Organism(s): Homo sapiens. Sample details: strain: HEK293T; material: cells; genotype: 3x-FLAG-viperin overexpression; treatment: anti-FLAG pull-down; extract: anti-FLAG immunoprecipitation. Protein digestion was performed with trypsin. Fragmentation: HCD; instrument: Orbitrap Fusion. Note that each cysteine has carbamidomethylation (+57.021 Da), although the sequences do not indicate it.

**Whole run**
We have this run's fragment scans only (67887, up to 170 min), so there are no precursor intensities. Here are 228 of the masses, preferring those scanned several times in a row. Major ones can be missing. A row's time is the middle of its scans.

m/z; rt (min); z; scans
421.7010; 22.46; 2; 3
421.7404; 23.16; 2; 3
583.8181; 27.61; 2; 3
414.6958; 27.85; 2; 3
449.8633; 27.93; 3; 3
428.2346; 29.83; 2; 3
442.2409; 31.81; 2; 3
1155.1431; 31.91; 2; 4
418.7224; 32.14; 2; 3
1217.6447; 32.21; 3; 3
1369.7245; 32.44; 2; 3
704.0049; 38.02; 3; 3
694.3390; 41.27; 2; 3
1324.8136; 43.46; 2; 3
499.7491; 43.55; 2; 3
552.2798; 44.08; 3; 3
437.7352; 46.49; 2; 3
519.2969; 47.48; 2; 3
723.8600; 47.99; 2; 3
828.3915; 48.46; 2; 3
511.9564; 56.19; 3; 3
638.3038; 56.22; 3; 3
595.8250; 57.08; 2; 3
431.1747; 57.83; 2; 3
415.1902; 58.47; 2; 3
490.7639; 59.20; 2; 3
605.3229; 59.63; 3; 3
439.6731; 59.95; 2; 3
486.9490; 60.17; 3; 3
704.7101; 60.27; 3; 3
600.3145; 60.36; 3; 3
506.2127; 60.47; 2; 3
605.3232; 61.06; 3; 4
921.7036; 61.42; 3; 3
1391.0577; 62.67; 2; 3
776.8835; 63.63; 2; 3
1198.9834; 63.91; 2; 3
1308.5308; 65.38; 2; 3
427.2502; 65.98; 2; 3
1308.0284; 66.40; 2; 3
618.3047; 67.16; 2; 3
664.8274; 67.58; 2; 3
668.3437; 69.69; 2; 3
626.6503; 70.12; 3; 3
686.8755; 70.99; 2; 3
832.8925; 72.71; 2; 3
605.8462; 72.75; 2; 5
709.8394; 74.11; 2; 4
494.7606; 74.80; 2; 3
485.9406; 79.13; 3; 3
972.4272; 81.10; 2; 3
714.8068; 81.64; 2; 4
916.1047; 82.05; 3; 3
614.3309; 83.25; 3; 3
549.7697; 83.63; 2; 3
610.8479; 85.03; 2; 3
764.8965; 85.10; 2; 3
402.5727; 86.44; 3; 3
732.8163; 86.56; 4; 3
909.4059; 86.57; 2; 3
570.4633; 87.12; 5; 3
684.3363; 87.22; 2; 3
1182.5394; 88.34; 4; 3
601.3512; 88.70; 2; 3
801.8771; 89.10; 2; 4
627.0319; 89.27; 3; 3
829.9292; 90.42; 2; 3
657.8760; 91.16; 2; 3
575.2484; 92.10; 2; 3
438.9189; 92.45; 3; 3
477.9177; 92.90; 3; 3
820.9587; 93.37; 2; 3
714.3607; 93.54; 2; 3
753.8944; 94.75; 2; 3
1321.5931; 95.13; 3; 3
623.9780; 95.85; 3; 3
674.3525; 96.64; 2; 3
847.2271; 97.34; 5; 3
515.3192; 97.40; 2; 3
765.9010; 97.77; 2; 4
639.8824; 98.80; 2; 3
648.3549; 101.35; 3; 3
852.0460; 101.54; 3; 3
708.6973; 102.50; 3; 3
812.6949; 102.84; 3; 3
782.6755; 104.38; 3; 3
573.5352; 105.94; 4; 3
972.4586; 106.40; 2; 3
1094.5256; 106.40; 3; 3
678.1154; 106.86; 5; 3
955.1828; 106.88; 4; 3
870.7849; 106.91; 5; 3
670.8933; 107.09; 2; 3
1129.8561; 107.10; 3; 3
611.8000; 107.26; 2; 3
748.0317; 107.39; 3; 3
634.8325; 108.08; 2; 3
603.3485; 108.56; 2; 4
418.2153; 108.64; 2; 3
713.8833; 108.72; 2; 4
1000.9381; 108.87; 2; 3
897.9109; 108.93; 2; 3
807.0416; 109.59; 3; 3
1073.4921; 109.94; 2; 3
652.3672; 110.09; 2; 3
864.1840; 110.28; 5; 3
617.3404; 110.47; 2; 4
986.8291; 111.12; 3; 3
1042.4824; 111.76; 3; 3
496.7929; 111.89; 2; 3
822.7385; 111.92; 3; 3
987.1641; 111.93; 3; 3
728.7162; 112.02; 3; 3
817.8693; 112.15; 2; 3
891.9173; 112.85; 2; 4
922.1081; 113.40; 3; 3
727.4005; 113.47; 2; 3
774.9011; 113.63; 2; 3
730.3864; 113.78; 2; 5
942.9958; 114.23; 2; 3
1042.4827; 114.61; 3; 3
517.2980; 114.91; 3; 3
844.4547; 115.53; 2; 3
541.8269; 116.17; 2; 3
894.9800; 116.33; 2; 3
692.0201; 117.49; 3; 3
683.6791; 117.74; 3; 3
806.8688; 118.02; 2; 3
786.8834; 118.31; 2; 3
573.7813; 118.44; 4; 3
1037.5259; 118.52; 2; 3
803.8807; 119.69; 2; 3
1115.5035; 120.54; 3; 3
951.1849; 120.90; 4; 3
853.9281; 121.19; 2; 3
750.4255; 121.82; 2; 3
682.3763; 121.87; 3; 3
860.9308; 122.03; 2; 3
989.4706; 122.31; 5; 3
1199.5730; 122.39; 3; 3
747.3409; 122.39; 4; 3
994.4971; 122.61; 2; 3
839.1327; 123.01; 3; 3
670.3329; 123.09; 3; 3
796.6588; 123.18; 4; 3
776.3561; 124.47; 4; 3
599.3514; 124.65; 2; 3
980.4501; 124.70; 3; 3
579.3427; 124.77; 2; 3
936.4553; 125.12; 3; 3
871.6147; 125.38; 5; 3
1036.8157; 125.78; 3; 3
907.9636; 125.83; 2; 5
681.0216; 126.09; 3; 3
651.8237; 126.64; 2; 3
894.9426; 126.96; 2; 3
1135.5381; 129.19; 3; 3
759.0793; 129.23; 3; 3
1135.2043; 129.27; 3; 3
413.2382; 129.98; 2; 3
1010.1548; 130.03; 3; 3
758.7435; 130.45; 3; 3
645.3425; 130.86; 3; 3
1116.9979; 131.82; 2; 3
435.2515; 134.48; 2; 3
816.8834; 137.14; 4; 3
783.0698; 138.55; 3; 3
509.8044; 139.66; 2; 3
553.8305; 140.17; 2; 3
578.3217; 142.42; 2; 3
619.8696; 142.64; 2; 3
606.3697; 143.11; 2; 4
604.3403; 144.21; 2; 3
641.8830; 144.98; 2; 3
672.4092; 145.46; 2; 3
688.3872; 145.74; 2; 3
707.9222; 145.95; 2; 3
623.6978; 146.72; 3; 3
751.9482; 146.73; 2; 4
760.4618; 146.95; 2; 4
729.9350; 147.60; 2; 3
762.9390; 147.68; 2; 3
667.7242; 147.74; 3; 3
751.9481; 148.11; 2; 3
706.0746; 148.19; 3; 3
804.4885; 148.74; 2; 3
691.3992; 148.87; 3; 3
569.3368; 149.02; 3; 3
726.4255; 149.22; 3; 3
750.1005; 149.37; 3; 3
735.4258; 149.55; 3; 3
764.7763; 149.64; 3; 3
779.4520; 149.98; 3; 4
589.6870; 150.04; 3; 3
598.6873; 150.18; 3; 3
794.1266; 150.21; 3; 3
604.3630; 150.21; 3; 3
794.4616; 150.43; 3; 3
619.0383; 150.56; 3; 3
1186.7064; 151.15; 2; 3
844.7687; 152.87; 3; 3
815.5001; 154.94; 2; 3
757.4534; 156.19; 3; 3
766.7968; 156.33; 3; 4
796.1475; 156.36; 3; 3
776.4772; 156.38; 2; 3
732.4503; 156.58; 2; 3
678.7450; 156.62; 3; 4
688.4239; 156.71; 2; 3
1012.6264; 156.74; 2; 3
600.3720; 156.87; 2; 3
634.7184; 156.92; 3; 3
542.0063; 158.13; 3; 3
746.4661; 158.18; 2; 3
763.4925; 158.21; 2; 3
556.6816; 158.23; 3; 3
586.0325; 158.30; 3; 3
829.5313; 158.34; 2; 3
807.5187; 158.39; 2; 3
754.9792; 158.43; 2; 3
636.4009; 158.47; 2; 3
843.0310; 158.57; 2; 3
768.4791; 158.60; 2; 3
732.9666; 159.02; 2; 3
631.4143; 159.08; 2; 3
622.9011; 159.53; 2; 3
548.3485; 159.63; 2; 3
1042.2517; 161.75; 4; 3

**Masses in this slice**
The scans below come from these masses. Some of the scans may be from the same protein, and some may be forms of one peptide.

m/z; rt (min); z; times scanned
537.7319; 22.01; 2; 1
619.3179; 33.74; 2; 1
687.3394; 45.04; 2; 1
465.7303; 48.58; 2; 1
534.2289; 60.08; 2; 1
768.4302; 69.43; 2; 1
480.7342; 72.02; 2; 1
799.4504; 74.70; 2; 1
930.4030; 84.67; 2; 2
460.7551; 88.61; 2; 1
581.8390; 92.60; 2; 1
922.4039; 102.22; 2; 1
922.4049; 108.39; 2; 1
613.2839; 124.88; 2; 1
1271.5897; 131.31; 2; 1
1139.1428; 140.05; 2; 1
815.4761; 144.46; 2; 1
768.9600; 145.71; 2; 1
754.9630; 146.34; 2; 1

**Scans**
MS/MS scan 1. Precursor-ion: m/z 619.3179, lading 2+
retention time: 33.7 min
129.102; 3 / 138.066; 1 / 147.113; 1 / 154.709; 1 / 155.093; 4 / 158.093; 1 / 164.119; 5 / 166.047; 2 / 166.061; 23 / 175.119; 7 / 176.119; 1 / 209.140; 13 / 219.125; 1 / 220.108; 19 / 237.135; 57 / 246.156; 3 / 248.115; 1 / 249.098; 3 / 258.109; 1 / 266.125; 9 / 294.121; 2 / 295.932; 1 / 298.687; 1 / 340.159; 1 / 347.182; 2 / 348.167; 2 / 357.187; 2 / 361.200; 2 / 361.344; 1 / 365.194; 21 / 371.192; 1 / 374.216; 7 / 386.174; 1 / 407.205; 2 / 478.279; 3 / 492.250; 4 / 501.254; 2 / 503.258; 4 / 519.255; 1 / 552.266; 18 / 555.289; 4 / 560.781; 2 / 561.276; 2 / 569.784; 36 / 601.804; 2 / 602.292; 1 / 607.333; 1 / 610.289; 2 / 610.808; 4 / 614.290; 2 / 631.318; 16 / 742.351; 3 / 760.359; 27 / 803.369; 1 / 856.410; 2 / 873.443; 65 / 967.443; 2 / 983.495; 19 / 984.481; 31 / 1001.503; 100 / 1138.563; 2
Assigned peaks: y1-NH3 (158.093), y1 (175.119), a2 (209.140), b2-H2O (219.125), b2 (237.135), y2 (246.156), internal-EQ (258.109), internal-HQ (266.125), b3-H2O (347.182), b3-NH3 (348.167), y3-NH3 (357.187), b3 (365.194), internal-QLE (371.192), y3 (374.216), b4 (478.279), y8-H2O++ (492.250), y8++ (501.254), y4 (503.258), y9-H2O++ (560.781), y9-NH3++ (561.276), y9++ (569.784), parent-NH3++ (610.808), y5-NH3 (614.290), y5 (631.318), y6-H2O (742.351), y6 (760.359), y7-NH3 (856.410), y7 (873.443), y8-H2O (983.495), y8-NH3 (984.481), y8 (1001.503), y9 (1138.563)
Match: VHQLEQEQAR
Reliability: firm, 99%
Lower-ranked matches: nothing close
Protein: BSD domain-containing protein 1 (BSDC1, Q9NW68)

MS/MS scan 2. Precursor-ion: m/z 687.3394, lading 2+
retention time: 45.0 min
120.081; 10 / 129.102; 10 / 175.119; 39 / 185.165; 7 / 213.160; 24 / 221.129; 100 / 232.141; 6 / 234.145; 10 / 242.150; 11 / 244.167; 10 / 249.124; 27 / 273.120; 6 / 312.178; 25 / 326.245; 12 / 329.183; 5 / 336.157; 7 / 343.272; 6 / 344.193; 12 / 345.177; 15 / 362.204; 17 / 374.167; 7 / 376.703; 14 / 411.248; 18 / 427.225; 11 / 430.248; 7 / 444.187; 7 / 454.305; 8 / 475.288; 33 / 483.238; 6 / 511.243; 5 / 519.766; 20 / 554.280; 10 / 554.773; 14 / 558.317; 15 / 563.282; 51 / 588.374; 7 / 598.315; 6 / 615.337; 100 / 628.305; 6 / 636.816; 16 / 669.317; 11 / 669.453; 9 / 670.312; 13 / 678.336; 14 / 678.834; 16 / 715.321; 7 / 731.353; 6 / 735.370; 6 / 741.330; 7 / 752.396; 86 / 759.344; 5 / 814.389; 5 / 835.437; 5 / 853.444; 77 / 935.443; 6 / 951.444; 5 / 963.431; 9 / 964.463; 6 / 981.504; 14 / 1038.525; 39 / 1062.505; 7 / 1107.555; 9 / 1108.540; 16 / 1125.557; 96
Assigned peaks: immonium F (120.081), y1 (175.119), a2 (221.129), b2 (249.124), internal-SGQ (273.120), y2 (312.178), b3 (336.157), internal-SGQT (374.167), y6++ (376.703), y3 (411.248), y7++ (427.225), y9++ (519.766), y10-H2O++ (554.280), y10-NH3++ (554.773), y4 (558.317), y10++ (563.282), y5-NH3 (598.315), y5 (615.337), y11-NH3++ (628.305), y11++ (636.816), parent-H2O++ (678.336), parent-H2O++ isotope (678.834), a7 (731.353), y6-NH3 (735.370), b7-H2O (741.330), y6 (752.396), b7 (759.344), y7-H2O (835.437), y7 (853.444), a9 (935.443), b9 (963.431), y8 (981.504), y9 (1038.525), b10 (1062.505), y10-H2O (1107.555), y10-NH3 (1108.540), y10 (1125.557)
Match: TFSGQTHGFVHR
Reliability: firm, 99%
Lower-ranked matches: nothing close
Protein: Carboxymethylenebutenolidase homolog (CMBL, Q96DG6)

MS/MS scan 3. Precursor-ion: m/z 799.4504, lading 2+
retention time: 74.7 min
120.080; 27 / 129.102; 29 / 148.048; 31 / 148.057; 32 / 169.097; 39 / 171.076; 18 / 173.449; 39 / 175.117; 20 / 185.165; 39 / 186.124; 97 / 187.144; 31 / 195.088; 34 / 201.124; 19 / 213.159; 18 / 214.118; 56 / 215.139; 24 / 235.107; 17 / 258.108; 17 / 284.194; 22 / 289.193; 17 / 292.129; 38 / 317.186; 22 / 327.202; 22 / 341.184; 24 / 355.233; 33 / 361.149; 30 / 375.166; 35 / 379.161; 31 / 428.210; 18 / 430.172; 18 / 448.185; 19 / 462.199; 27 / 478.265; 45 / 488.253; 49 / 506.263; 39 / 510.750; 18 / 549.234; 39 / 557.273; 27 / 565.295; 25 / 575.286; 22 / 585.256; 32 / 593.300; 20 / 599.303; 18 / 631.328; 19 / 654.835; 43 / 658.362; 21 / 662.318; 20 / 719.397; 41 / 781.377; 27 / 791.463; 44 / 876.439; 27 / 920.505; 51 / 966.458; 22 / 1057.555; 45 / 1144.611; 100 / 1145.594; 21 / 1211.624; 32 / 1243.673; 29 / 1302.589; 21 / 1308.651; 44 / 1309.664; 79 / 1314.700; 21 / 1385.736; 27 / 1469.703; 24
Assigned peaks: y1 (175.117), a2 (185.165), b2 (213.159), b3 (284.194), b4 (355.233), y5 (565.295), y7 (791.463), b9 (920.505), y9 (1057.555), y10 (1144.611), y11 (1243.673), y12 (1314.700), y13 (1385.736)
Match: VIAAVSHELITSTTR
Reliability: firm, 99%
Lower-ranked matches: nothing close
Protein: Huntingtin (HTT, P42858)

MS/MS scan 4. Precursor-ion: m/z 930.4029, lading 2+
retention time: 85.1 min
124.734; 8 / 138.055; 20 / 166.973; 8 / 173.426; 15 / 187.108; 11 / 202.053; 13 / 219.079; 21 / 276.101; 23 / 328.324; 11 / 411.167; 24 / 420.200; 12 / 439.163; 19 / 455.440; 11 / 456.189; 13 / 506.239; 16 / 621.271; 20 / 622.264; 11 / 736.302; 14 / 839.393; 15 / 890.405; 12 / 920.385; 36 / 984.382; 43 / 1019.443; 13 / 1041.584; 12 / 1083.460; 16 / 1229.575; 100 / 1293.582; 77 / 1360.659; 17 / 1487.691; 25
Assigned peaks: b2 (219.079), b3 (276.101), a4 (411.167), b4 (439.163), y4 (506.239), y5 (621.271), y6 (736.302), y8 (984.382), y9-CH4SO (1019.443), y9 (1083.460), y11 (1293.582)
Match: AM[+15.9949]GYQPLVTM[+15.9949]DDAMER
Reliability: firm, 99%
Lower-ranked matches: nothing close
Protein: Sterol-4-alpha-carboxylate 3-dehydrogenase, decarboxylating (NSDHL, Q15738)

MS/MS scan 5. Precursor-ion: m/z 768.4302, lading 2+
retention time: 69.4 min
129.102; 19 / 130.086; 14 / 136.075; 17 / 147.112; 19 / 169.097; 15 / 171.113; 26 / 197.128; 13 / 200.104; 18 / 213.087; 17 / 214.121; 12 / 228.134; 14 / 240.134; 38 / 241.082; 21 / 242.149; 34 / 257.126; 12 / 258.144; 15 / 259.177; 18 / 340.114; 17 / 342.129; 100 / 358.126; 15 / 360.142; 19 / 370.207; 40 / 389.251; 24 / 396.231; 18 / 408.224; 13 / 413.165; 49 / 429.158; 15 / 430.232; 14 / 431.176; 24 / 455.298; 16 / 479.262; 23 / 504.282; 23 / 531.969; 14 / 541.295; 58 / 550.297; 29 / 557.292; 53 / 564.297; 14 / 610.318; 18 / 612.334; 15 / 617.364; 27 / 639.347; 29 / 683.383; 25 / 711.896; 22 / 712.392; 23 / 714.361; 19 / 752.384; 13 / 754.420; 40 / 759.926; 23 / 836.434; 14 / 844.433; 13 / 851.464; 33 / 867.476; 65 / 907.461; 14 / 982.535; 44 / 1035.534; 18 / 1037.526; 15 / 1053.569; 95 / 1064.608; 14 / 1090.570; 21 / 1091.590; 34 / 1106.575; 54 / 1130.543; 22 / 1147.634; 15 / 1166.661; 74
Assigned peaks: y1-H2O (129.102), y1-NH3 (130.086), y1 (147.112), b2 (171.113), b3 (242.149), internal-GAQ (257.126), b4 (370.207), y3 (389.251), internal-DLHL (479.262), y4 (504.282), y5 (617.364), y11-NH3++ (639.347), y12++ (683.383), y13++ (711.896), y13++ isotope (712.392), y6 (754.420), parent-NH3++ (759.926), y8 (982.535), y9 (1053.569), y10 (1166.661)
Match: LGAQLADLHLDNKK
Reliability: firm, 99%
Lower-ranked matches: nothing close
Protein: Ketosamine-3-kinase (FN3KRP, Q9HA64)

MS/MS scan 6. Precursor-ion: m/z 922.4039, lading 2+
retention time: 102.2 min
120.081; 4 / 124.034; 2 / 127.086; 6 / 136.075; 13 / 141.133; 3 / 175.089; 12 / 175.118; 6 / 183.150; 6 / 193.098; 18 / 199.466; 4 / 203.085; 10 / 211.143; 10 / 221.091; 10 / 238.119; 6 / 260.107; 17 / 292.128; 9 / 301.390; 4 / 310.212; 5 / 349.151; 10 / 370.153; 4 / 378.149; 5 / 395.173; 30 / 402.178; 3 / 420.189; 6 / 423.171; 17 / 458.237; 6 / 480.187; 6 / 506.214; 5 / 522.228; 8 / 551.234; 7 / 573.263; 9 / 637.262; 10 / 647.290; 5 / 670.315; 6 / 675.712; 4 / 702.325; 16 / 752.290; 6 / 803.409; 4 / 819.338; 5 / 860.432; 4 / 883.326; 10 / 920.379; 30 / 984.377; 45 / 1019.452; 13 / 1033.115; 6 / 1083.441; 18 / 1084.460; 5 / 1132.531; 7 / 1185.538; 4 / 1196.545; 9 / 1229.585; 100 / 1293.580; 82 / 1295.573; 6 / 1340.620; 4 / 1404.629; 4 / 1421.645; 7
Against scan 4, the neutral mass is about 16.00 Da lighter. Shared peaks include scan 4's y8, y9 and y11. Moved by the same mass: scan 4's b2 to 203.085, b3 to 260.107, b4 to 423.171.
Assigned peaks: immonium Y (136.075), a2 (175.089), y1 (175.118), internal-PL-CO (183.150), internal-GY-CO (193.098), b2 (203.085), internal-PL (211.143), internal-GY (221.091), b3 (260.107), internal-YQ (292.128), internal-PLV (310.212), internal-GYQ (349.151), a4 (395.173), b4 (423.171), y4-CH4SO (458.237), y4 (522.228), b5 (551.234), y5-CH4SO (573.263), y5 (637.262), y11++ (647.290), y12-H2O++ (702.325), y6 (752.290), b8 (860.432), y7 (883.326), y8-CH4SO (920.379), y8 (984.377), y9-CH4SO (1019.452), y9 (1083.441), y10-CH4SO (1132.531), y10 (1196.545), y11-CH4SO (1229.585), y11 (1293.580), y12-NH3 (1404.629), y12 (1421.645)
Match: AMGYQPLVTMDDAM[+15.9949]ER
Reliability: firm, 99%
Lower-ranked matches: nothing close
Protein: Sterol-4-alpha-carboxylate 3-dehydrogenase, decarboxylating (NSDHL, Q15738)

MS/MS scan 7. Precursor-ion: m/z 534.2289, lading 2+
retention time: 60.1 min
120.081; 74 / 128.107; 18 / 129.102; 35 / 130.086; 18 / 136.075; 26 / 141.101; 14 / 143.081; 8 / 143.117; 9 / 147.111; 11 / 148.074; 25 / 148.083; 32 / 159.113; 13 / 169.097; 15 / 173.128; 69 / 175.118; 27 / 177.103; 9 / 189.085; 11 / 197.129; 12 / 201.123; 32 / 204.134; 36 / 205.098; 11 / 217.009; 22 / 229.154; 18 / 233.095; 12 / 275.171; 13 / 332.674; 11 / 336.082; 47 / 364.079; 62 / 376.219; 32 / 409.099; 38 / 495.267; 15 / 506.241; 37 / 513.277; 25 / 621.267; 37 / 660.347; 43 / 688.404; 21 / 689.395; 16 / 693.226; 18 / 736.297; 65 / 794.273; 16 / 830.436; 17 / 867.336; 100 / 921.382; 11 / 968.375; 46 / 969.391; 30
Relative to scan 4, this peptide measures about 792.35 Da lighter. Recurring here: that scan's y4, y5 and y6.
Assigned peaks: a2 (173.128), y1 (175.118), b2 (201.123), y4 (506.241), y5 (621.267), y6 (736.297), y7 (867.336), y8 (968.375)
Match: VTMDDAMER
Reliability: firm, 99%
Lower-ranked matches: nothing close
Protein: Sterol-4-alpha-carboxylate 3-dehydrogenase, decarboxylating (NSDHL, Q15738)

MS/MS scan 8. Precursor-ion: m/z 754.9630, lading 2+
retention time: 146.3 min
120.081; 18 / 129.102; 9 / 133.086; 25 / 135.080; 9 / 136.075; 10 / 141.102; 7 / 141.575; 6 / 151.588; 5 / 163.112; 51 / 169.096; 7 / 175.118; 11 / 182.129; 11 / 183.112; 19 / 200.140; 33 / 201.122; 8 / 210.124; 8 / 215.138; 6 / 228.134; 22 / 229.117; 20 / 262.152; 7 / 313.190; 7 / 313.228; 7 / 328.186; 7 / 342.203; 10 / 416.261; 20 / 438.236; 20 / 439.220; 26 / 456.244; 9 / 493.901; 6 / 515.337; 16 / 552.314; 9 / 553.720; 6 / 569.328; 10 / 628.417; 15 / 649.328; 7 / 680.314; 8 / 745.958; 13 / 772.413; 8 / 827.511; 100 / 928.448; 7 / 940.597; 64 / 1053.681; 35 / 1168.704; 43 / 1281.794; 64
Assigned peaks: y1 (175.118), a2 (200.140), internal-LD-CO (201.122), b2-H2O (210.124), b2 (228.134), internal-LD (229.117), internal-LAQ (313.190), a3 (313.228), internal-VLD (328.186), internal-LDL (342.203), y3 (416.261), b4-H2O (438.236), b4-NH3 (439.220), b4 (456.244), y4 (515.337), b5 (569.328), y5 (628.417), parent-H2O++ (745.958), y7 (827.511), y8 (940.597), y9 (1053.681), y10 (1168.704), y11 (1281.794)
Match: QVLDLLAQLVQLR
Reliability: firm, 99%
Lower-ranked matches: nothing close
Protein: Huntingtin (HTT, P42858)

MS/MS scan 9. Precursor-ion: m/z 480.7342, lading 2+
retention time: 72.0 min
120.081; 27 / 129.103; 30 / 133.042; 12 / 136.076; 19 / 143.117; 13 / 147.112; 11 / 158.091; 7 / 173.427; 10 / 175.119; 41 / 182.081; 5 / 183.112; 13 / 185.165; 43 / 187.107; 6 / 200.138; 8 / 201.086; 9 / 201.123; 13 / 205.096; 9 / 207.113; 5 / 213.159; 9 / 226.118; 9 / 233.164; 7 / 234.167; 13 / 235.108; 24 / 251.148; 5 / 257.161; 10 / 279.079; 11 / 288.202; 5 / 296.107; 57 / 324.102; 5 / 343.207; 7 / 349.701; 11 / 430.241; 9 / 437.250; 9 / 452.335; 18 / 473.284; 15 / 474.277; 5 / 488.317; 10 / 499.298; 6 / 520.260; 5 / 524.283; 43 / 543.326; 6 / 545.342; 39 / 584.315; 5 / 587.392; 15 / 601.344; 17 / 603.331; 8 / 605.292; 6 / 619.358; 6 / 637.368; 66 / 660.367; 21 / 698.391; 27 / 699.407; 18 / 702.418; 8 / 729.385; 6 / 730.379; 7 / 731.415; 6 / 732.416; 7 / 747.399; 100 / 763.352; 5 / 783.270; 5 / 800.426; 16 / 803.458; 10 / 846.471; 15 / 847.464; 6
Assigned peaks: a1 (133.042), immonium Y (136.076), y1-NH3 (158.091), y1 (175.119), y2-NH3 (257.161), a2 (296.107), b2 (324.102), y3 (437.250), y4 (524.283), y5-H2O (619.358), y5 (637.368), y6 (800.426)
Match: CYLSYVR
Reliability: firm, 99%
Lower-ranked matches: nothing close
Protein: Cleavage stimulation factor subunit 3 (CSTF3, Q12996)

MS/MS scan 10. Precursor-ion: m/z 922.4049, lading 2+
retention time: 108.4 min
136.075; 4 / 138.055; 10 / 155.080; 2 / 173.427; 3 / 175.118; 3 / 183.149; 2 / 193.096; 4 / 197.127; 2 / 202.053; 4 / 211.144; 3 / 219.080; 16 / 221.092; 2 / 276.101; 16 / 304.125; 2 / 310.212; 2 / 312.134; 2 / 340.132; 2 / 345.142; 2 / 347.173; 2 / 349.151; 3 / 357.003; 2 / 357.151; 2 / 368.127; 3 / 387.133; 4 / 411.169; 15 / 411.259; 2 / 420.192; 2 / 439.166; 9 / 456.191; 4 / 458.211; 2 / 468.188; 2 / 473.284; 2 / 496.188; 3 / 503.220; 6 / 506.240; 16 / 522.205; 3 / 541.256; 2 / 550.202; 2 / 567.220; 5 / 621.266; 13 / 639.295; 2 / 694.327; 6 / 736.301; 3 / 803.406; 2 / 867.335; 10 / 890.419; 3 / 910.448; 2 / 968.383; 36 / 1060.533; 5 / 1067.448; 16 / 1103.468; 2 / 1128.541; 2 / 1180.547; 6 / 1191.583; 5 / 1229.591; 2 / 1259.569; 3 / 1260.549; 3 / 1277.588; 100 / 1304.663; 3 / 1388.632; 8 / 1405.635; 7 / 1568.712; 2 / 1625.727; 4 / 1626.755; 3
Compared with scan 4, this peptide measures about 16.00 Da lighter. Recurring here: that scan's b2, b3, b4, y4, y5 and y6. Shifted by that mass: scan 4's y8 to 968.383, y9 to 1067.448, y11 to 1277.588.
Assigned peaks: immonium Y (136.075), b2-CH4SO (155.080), y1 (175.118), internal-PL-CO (183.149), internal-GY-CO (193.096), internal-PL (211.144), b2 (219.080), internal-GY (221.092), b3 (276.101), internal-PLV (310.212), internal-GYQ (349.151), internal-M[+15.9949]GY (368.127), a4 (411.169), internal-PLVT (411.259), b4 (439.166), internal-M[+15.9949]GYQ (496.188), y4 (506.240), b5-NH3 (550.202), b5 (567.220), y5 (621.266), y11++ (639.295), y12-H2O++ (694.327), y6 (736.301), y7 (867.335), y8 (968.383), y9 (1067.448), y10 (1180.547), y11-H2O (1259.569), y11-NH3 (1260.549), y11 (1277.588), y12-NH3 (1388.632), y12 (1405.635), y13 (1568.712), y14 (1625.727)
Match: AM[+15.9949]GYQPLVTMDDAMER
Reliability: firm, 99%
Lower-ranked matches: nothing close
Protein: Sterol-4-alpha-carboxylate 3-dehydrogenase, decarboxylating (NSDHL, Q15738)

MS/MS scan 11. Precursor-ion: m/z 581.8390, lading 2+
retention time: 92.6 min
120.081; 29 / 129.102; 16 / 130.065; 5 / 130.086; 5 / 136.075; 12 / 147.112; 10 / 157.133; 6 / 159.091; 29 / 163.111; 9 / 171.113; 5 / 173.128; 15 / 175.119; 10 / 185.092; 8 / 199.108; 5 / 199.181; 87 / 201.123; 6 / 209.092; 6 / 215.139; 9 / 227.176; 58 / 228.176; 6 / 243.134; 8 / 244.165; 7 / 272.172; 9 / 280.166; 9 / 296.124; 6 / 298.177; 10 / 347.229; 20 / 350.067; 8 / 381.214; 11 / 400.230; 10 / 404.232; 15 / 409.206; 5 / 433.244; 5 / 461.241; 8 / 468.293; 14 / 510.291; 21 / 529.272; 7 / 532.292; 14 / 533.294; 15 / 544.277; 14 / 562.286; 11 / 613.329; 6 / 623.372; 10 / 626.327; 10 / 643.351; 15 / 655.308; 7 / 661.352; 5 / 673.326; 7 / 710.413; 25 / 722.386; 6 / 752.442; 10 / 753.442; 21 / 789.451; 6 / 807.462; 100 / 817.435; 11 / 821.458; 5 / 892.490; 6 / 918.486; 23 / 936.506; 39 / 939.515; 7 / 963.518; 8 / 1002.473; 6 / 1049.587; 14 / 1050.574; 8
Assigned peaks: y1-H2O (129.102), y1-NH3 (130.086), immonium Y (136.075), y1 (147.112), internal-SL-CO (173.128), internal-PS (185.092), a2 (199.181), internal-SL (201.123), internal-LE-CO (215.139), b2 (227.176), b2 isotope (228.176), internal-LE (243.134), internal-PSL-H2O (280.166), internal-PSL (298.177), y3 (347.229), y7++ (404.232), internal-PSLY (461.241), y4 (510.291), internal-PSLYT (562.286), y5 (623.372), internal-PSLYTV (661.352), y6 (710.413), y7-H2O (789.451), y7 (807.462), y8-H2O (918.486), y8 (936.506), y9 (1049.587)
Match: ILEPSLYTVK
Reliability: firm, 99%
Lower-ranked matches: nothing close
Protein: Coatomer subunit zeta-1 (COPZ1, P61923)

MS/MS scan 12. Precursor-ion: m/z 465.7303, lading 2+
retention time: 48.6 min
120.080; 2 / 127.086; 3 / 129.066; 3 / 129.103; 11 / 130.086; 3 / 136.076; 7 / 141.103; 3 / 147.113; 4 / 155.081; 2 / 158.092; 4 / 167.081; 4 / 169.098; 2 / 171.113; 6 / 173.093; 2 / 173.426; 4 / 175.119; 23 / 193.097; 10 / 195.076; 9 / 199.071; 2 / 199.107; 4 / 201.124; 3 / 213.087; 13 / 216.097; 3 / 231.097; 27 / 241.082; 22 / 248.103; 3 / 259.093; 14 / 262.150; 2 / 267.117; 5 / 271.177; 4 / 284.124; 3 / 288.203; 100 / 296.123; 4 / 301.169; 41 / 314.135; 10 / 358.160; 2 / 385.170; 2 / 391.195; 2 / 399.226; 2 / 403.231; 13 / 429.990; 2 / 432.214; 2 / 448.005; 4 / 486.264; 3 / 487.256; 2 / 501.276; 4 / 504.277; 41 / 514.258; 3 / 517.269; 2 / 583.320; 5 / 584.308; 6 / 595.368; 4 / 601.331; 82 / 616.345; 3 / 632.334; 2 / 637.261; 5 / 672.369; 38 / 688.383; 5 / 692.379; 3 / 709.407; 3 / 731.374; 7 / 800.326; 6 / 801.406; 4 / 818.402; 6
Assigned peaks: internal-AP-CO (141.103), y1-NH3 (158.092), internal-AP (169.098), internal-PT-CO (171.113), y1 (175.119), internal-PT (199.107), a2 (231.097), b2-H2O (241.082), b2 (259.093), y2-NH3 (271.177), y2 (288.203), internal-PTD-H2O (296.123), y5++ (301.169), internal-PTD (314.135), internal-APTD (385.170), y3 (403.231), y4-H2O (486.264), y4-NH3 (487.256), y4 (504.277), y5-H2O (583.320), y5-NH3 (584.308), y5 (601.331), y6 (672.369), y7 (801.406)
Match: EEAPTDLR
Reliability: firm, 99%
Lower-ranked matches: nothing close
Protein: BSD domain-containing protein 1 (BSDC1, Q9NW68)

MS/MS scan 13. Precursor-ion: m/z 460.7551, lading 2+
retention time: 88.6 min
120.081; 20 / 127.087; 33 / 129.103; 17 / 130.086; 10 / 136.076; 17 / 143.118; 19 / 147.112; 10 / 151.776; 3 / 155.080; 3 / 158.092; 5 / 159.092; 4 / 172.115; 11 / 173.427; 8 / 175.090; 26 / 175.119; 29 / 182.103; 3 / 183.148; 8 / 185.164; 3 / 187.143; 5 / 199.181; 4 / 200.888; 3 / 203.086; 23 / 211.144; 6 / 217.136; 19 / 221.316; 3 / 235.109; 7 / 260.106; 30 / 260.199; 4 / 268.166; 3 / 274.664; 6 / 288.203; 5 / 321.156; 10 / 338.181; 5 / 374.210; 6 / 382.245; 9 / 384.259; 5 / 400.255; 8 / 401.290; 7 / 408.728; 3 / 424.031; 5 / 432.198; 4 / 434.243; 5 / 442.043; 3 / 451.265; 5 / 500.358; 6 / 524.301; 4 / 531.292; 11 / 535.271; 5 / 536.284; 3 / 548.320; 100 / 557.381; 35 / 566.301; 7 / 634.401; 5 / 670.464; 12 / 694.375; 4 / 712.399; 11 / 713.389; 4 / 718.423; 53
Assigned peaks: immonium Y (136.076), y1-NH3 (158.092), a2 (175.090), y1 (175.119), internal-IP-CO (183.148), b2 (203.086), internal-IP (211.144), b3 (260.106), internal-GIP (268.166), y4++ (274.664), y2-NH3 (321.156), y2 (338.181), internal-PLY (374.210), y3-NH3 (434.243), y3 (451.265), y4-NH3 (531.292), y4 (548.320), y6 (718.423)
Match: AMGIPLYR
Reliability: firm, 99%
Lower-ranked matches: nothing close
Protein: Acetyl-CoA carboxylase 1 (ACACA, Q13085)

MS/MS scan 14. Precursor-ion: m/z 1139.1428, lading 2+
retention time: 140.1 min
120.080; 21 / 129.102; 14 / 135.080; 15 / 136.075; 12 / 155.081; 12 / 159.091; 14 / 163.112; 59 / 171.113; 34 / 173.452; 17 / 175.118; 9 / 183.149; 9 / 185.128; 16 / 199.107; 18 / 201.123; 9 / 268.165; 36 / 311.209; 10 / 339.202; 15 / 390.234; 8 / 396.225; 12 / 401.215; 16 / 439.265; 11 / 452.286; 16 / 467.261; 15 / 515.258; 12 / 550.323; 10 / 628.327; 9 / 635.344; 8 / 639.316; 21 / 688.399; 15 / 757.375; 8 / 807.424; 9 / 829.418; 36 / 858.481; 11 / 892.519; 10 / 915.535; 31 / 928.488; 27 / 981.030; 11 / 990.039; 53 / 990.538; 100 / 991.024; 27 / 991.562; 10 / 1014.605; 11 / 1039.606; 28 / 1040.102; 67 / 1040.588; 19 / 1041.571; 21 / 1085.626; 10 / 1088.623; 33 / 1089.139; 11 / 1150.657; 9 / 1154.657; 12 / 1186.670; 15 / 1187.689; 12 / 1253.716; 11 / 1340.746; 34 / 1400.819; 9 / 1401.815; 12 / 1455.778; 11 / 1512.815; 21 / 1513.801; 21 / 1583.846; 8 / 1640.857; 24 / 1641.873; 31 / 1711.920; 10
Assigned peaks: y1-H2O (129.102), a2 (171.113), b2 (199.107), y2-NH3 (201.123), a3 (268.165), y4 (390.234), internal-PPELL (550.323), b6 (635.344), y7 (688.399), y10 (915.535), y20++ (991.562), y11 (1014.605), y21++ (1040.102), y12 (1085.626), y22++ (1088.623), y13 (1186.670), y15 (1400.819), y15 isotope (1401.815), y16-NH3 (1512.815)
Match: TPPPELLQ[+0.9840]TLTAVGGIGQLTAAK
Reliability: fair, 75%
Lower-ranked matches: TPPPELLQTLTAVGGIGQLTAAK with an M+1 precursor, speculative, 5%
Protein: Huntingtin (HTT, P42858), if the peptide is right

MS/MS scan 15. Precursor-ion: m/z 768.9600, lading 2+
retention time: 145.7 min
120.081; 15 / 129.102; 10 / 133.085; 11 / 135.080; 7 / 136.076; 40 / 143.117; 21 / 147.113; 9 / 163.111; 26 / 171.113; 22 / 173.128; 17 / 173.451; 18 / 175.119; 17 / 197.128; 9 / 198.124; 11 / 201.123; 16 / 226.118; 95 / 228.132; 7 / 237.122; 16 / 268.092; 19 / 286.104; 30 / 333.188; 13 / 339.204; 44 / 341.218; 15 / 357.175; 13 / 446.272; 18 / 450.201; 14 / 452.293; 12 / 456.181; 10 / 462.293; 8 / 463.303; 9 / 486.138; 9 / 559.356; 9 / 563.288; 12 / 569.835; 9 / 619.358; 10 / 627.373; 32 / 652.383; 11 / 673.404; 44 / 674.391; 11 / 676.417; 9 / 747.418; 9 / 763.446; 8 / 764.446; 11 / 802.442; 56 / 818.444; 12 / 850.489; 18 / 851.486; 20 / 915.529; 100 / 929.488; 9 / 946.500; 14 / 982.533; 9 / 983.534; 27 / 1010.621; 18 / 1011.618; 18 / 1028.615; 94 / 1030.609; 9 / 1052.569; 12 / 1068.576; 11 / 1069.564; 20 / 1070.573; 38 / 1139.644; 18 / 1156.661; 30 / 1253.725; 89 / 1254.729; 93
Assigned peaks: a2 (143.117), b2 (171.113), y1 (175.119), y3 (333.188), internal-LPQ (339.204), internal-NLL (341.218), internal-LEN (357.175), y4 (446.272), y5 (559.356), y10-H2O++ (569.835), y11++ (627.373), y6 (673.404), y7 (802.442), y8 (915.529), y9 (1028.615), y10-NH3 (1139.644), y10 (1156.661), y11 (1253.725), y11 isotope (1254.729)
Match: GLLPQILENLLSAR
Reliability: firm, 99%
Lower-ranked matches: nothing close
Protein: DNA polymerase delta catalytic subunit (POLD1, P28340)

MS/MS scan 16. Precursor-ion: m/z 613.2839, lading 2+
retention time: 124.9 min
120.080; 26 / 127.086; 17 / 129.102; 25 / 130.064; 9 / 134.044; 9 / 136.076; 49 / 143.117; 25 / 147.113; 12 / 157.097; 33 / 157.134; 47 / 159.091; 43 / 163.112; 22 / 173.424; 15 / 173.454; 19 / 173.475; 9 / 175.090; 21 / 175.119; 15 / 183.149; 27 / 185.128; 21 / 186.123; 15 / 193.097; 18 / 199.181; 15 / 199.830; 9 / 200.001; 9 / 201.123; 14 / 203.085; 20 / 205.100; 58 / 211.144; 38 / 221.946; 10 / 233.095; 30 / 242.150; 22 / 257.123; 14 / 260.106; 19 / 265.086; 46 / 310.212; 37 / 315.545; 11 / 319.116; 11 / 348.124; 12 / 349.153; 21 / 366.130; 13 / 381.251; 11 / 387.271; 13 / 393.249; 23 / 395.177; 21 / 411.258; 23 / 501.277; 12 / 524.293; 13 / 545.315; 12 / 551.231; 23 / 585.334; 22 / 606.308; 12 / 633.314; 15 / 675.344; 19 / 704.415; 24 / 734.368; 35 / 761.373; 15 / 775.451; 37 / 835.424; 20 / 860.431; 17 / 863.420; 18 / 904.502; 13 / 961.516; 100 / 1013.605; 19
Compared with scan 6, this peptide measures about 618.24 Da lighter. Recurring here: that scan's b2, b3, b5 and b8. Moved by the same mass: that scan's y7 to 265.086 (y2 here), y8 to 366.130 (y3 here), y11 to 675.344 (y6 here).
Assigned peaks: y1 (134.044), immonium Y (136.076), a2 (175.090), b2 (203.085), b3 (260.106), y2 (265.086), y3-H2O (348.124), y3 (366.130), b5 (551.231), y6 (675.344), b7 (761.373), b8 (860.431)
Match: AMGYQPLVTMD
Reliability: firm, 99%
Lower-ranked matches: nothing close
Protein: Sterol-4-alpha-carboxylate 3-dehydrogenase, decarboxylating (NSDHL, Q15738)

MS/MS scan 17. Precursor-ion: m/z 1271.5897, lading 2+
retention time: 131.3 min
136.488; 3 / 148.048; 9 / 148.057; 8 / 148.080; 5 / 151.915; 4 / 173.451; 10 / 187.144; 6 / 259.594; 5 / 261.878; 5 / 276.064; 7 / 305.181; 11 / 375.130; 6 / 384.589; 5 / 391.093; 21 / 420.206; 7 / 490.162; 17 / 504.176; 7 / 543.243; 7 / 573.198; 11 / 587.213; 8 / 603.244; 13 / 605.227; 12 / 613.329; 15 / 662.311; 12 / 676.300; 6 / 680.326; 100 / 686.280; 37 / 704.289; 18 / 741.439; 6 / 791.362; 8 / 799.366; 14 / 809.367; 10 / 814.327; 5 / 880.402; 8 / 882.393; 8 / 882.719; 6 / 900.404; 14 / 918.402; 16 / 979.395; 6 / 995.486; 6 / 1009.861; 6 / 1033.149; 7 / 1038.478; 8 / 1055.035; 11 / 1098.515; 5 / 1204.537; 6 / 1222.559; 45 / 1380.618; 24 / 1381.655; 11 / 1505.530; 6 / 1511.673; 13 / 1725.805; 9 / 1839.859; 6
Assigned peaks: a2 (187.144), internal-DC (276.064), y3 (305.181), internal-DCD (391.093), y4 (420.206), internal-DCDV (490.162), internal-IDCD (504.176), internal-PSGTAE (543.243), b5-H2O (587.213), b5 (605.227), y13++ (662.311), a6 (676.300), y6 (680.326), b6-H2O (686.280), b6 (704.289), y7-H2O (791.362), b7-H2O (799.366), y7 (809.367), y8 (880.402), b8-H2O (900.404), y10 (1038.478), y21-NH3++ (1098.515), y12-H2O (1204.537), y12 (1222.559), y14 (1380.618), y15 (1511.673), y17 (1725.805)
Match: TIDCDVITLMGTPSGTAEPYDGTK
Reliability: firm, 99%
Lower-ranked matches: nothing close
Protein: BSD domain-containing protein 1 (BSDC1, Q9NW68)

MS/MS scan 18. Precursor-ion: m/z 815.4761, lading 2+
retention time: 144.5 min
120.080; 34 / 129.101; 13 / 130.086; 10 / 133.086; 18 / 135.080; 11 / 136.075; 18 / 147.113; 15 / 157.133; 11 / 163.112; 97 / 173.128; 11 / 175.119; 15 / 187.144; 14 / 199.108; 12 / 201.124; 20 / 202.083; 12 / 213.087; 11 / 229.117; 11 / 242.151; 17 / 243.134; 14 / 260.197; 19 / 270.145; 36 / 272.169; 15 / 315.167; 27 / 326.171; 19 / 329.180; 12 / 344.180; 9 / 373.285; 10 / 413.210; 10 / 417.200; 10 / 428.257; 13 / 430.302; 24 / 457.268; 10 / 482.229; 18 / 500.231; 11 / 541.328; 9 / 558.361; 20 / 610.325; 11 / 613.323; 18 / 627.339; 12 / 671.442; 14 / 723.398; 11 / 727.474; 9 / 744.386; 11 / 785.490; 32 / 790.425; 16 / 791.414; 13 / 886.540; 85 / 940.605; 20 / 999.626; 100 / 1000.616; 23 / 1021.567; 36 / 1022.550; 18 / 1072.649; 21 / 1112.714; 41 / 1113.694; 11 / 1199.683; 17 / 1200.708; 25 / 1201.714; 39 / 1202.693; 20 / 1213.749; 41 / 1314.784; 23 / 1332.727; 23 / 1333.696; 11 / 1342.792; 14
Assigned peaks: y1-H2O (129.101), y1-NH3 (130.086), y1 (147.113), y2 (260.197), b3-H2O (270.145), internal-IET-H2O (326.171), internal-LTN (329.180), internal-IET (344.180), y3 (373.285), b4 (417.200), y4 (430.302), internal-IETL (457.268), b5-H2O (500.231), y5-NH3 (541.328), y5 (558.361), b6-H2O (613.323), y6 (671.442), y7 (785.490), y8 (886.540), y9 (999.626), y10 (1112.714), y11 (1213.749), y12 (1342.792)
Match: SSIETLLTNIQGLLK
Reliability: firm, 99%
Lower-ranked matches: nothing close
Protein: Dachshund homolog 1 (DACH1, Q9UI36)

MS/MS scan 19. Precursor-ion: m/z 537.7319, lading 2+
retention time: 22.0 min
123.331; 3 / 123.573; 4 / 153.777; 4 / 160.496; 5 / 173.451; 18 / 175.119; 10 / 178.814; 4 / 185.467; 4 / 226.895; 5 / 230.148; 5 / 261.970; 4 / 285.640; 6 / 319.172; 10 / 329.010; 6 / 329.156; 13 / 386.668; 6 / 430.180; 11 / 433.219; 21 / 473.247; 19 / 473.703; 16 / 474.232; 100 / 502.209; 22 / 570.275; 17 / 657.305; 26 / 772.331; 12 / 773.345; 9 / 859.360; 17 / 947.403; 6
Assigned peaks: y1 (175.119), y5++ (285.640), y3 (319.172), y6++ (329.156), y7++ (386.668), y8++ (430.180), y4 (433.219), y9++ (473.703), y10++ (502.209), y5 (570.275), y6 (657.305), y7 (772.331), y8 (859.360)
Match: AGSSDSHNSGR
Reliability: firm, 99%
Lower-ranked matches: nothing close
Protein: Trinucleotide repeat-containing gene 6B protein (TNRC6B, Q9UPQ9)

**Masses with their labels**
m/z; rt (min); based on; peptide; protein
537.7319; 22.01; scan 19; AGSSDSHNSGR; TNRC6B
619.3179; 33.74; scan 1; VHQLEQEQAR; BSDC1
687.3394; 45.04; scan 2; TFSGQTHGFVHR; CMBL
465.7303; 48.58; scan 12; EEAPTDLR; BSDC1
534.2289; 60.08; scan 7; VTMDDAMER; NSDHL
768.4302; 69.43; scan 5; LGAQLADLHLDNKK; FN3KRP
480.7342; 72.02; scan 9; CYLSYVR; CSTF3
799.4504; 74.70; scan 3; VIAAVSHELITSTTR; HTT
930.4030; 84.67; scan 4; AM[+15.9949]GYQPLVTM[+15.9949]DDAMER; NSDHL
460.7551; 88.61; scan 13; AMGIPLYR; ACACA
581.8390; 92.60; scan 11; ILEPSLYTVK; COPZ1
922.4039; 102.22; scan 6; AMGYQPLVTMDDAM[+15.9949]ER; NSDHL
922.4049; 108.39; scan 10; AM[+15.9949]GYQPLVTMDDAMER; NSDHL
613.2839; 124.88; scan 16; AMGYQPLVTMD; NSDHL
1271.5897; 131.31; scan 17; TIDCDVITLMGTPSGTAEPYDGTK; BSDC1
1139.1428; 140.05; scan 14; TPPPELLQ[+0.9840]TLTAVGGIGQLTAAK (uncertain); HTT, if the peptide is right
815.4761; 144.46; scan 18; SSIETLLTNIQGLLK; DACH1
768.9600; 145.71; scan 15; GLLPQILENLLSAR; POLD1
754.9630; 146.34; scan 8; QVLDLLAQLVQLR; HTT

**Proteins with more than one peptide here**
- Scans 1, 12 and 17: 3 peptides of BSD domain-containing protein 1 (BSDC1, Q9NW68). These scans cover residues 96-119, 194-203 and 359-366 of its 430 residues.
- Scans 3 and 8: 2 peptides of Huntingtin (HTT, P42858). These scans cover residues 1005-1019 and 1447-1459 of its 3142 residues. Scan 14 may belong here too.
- Scans 4, 6, 7, 10 and 16: 3 peptides of Sterol-4-alpha-carboxylate 3-dehydrogenase, decarboxylating (NSDHL, Q15738). These scans cover residues 346-361 of its 373 residues.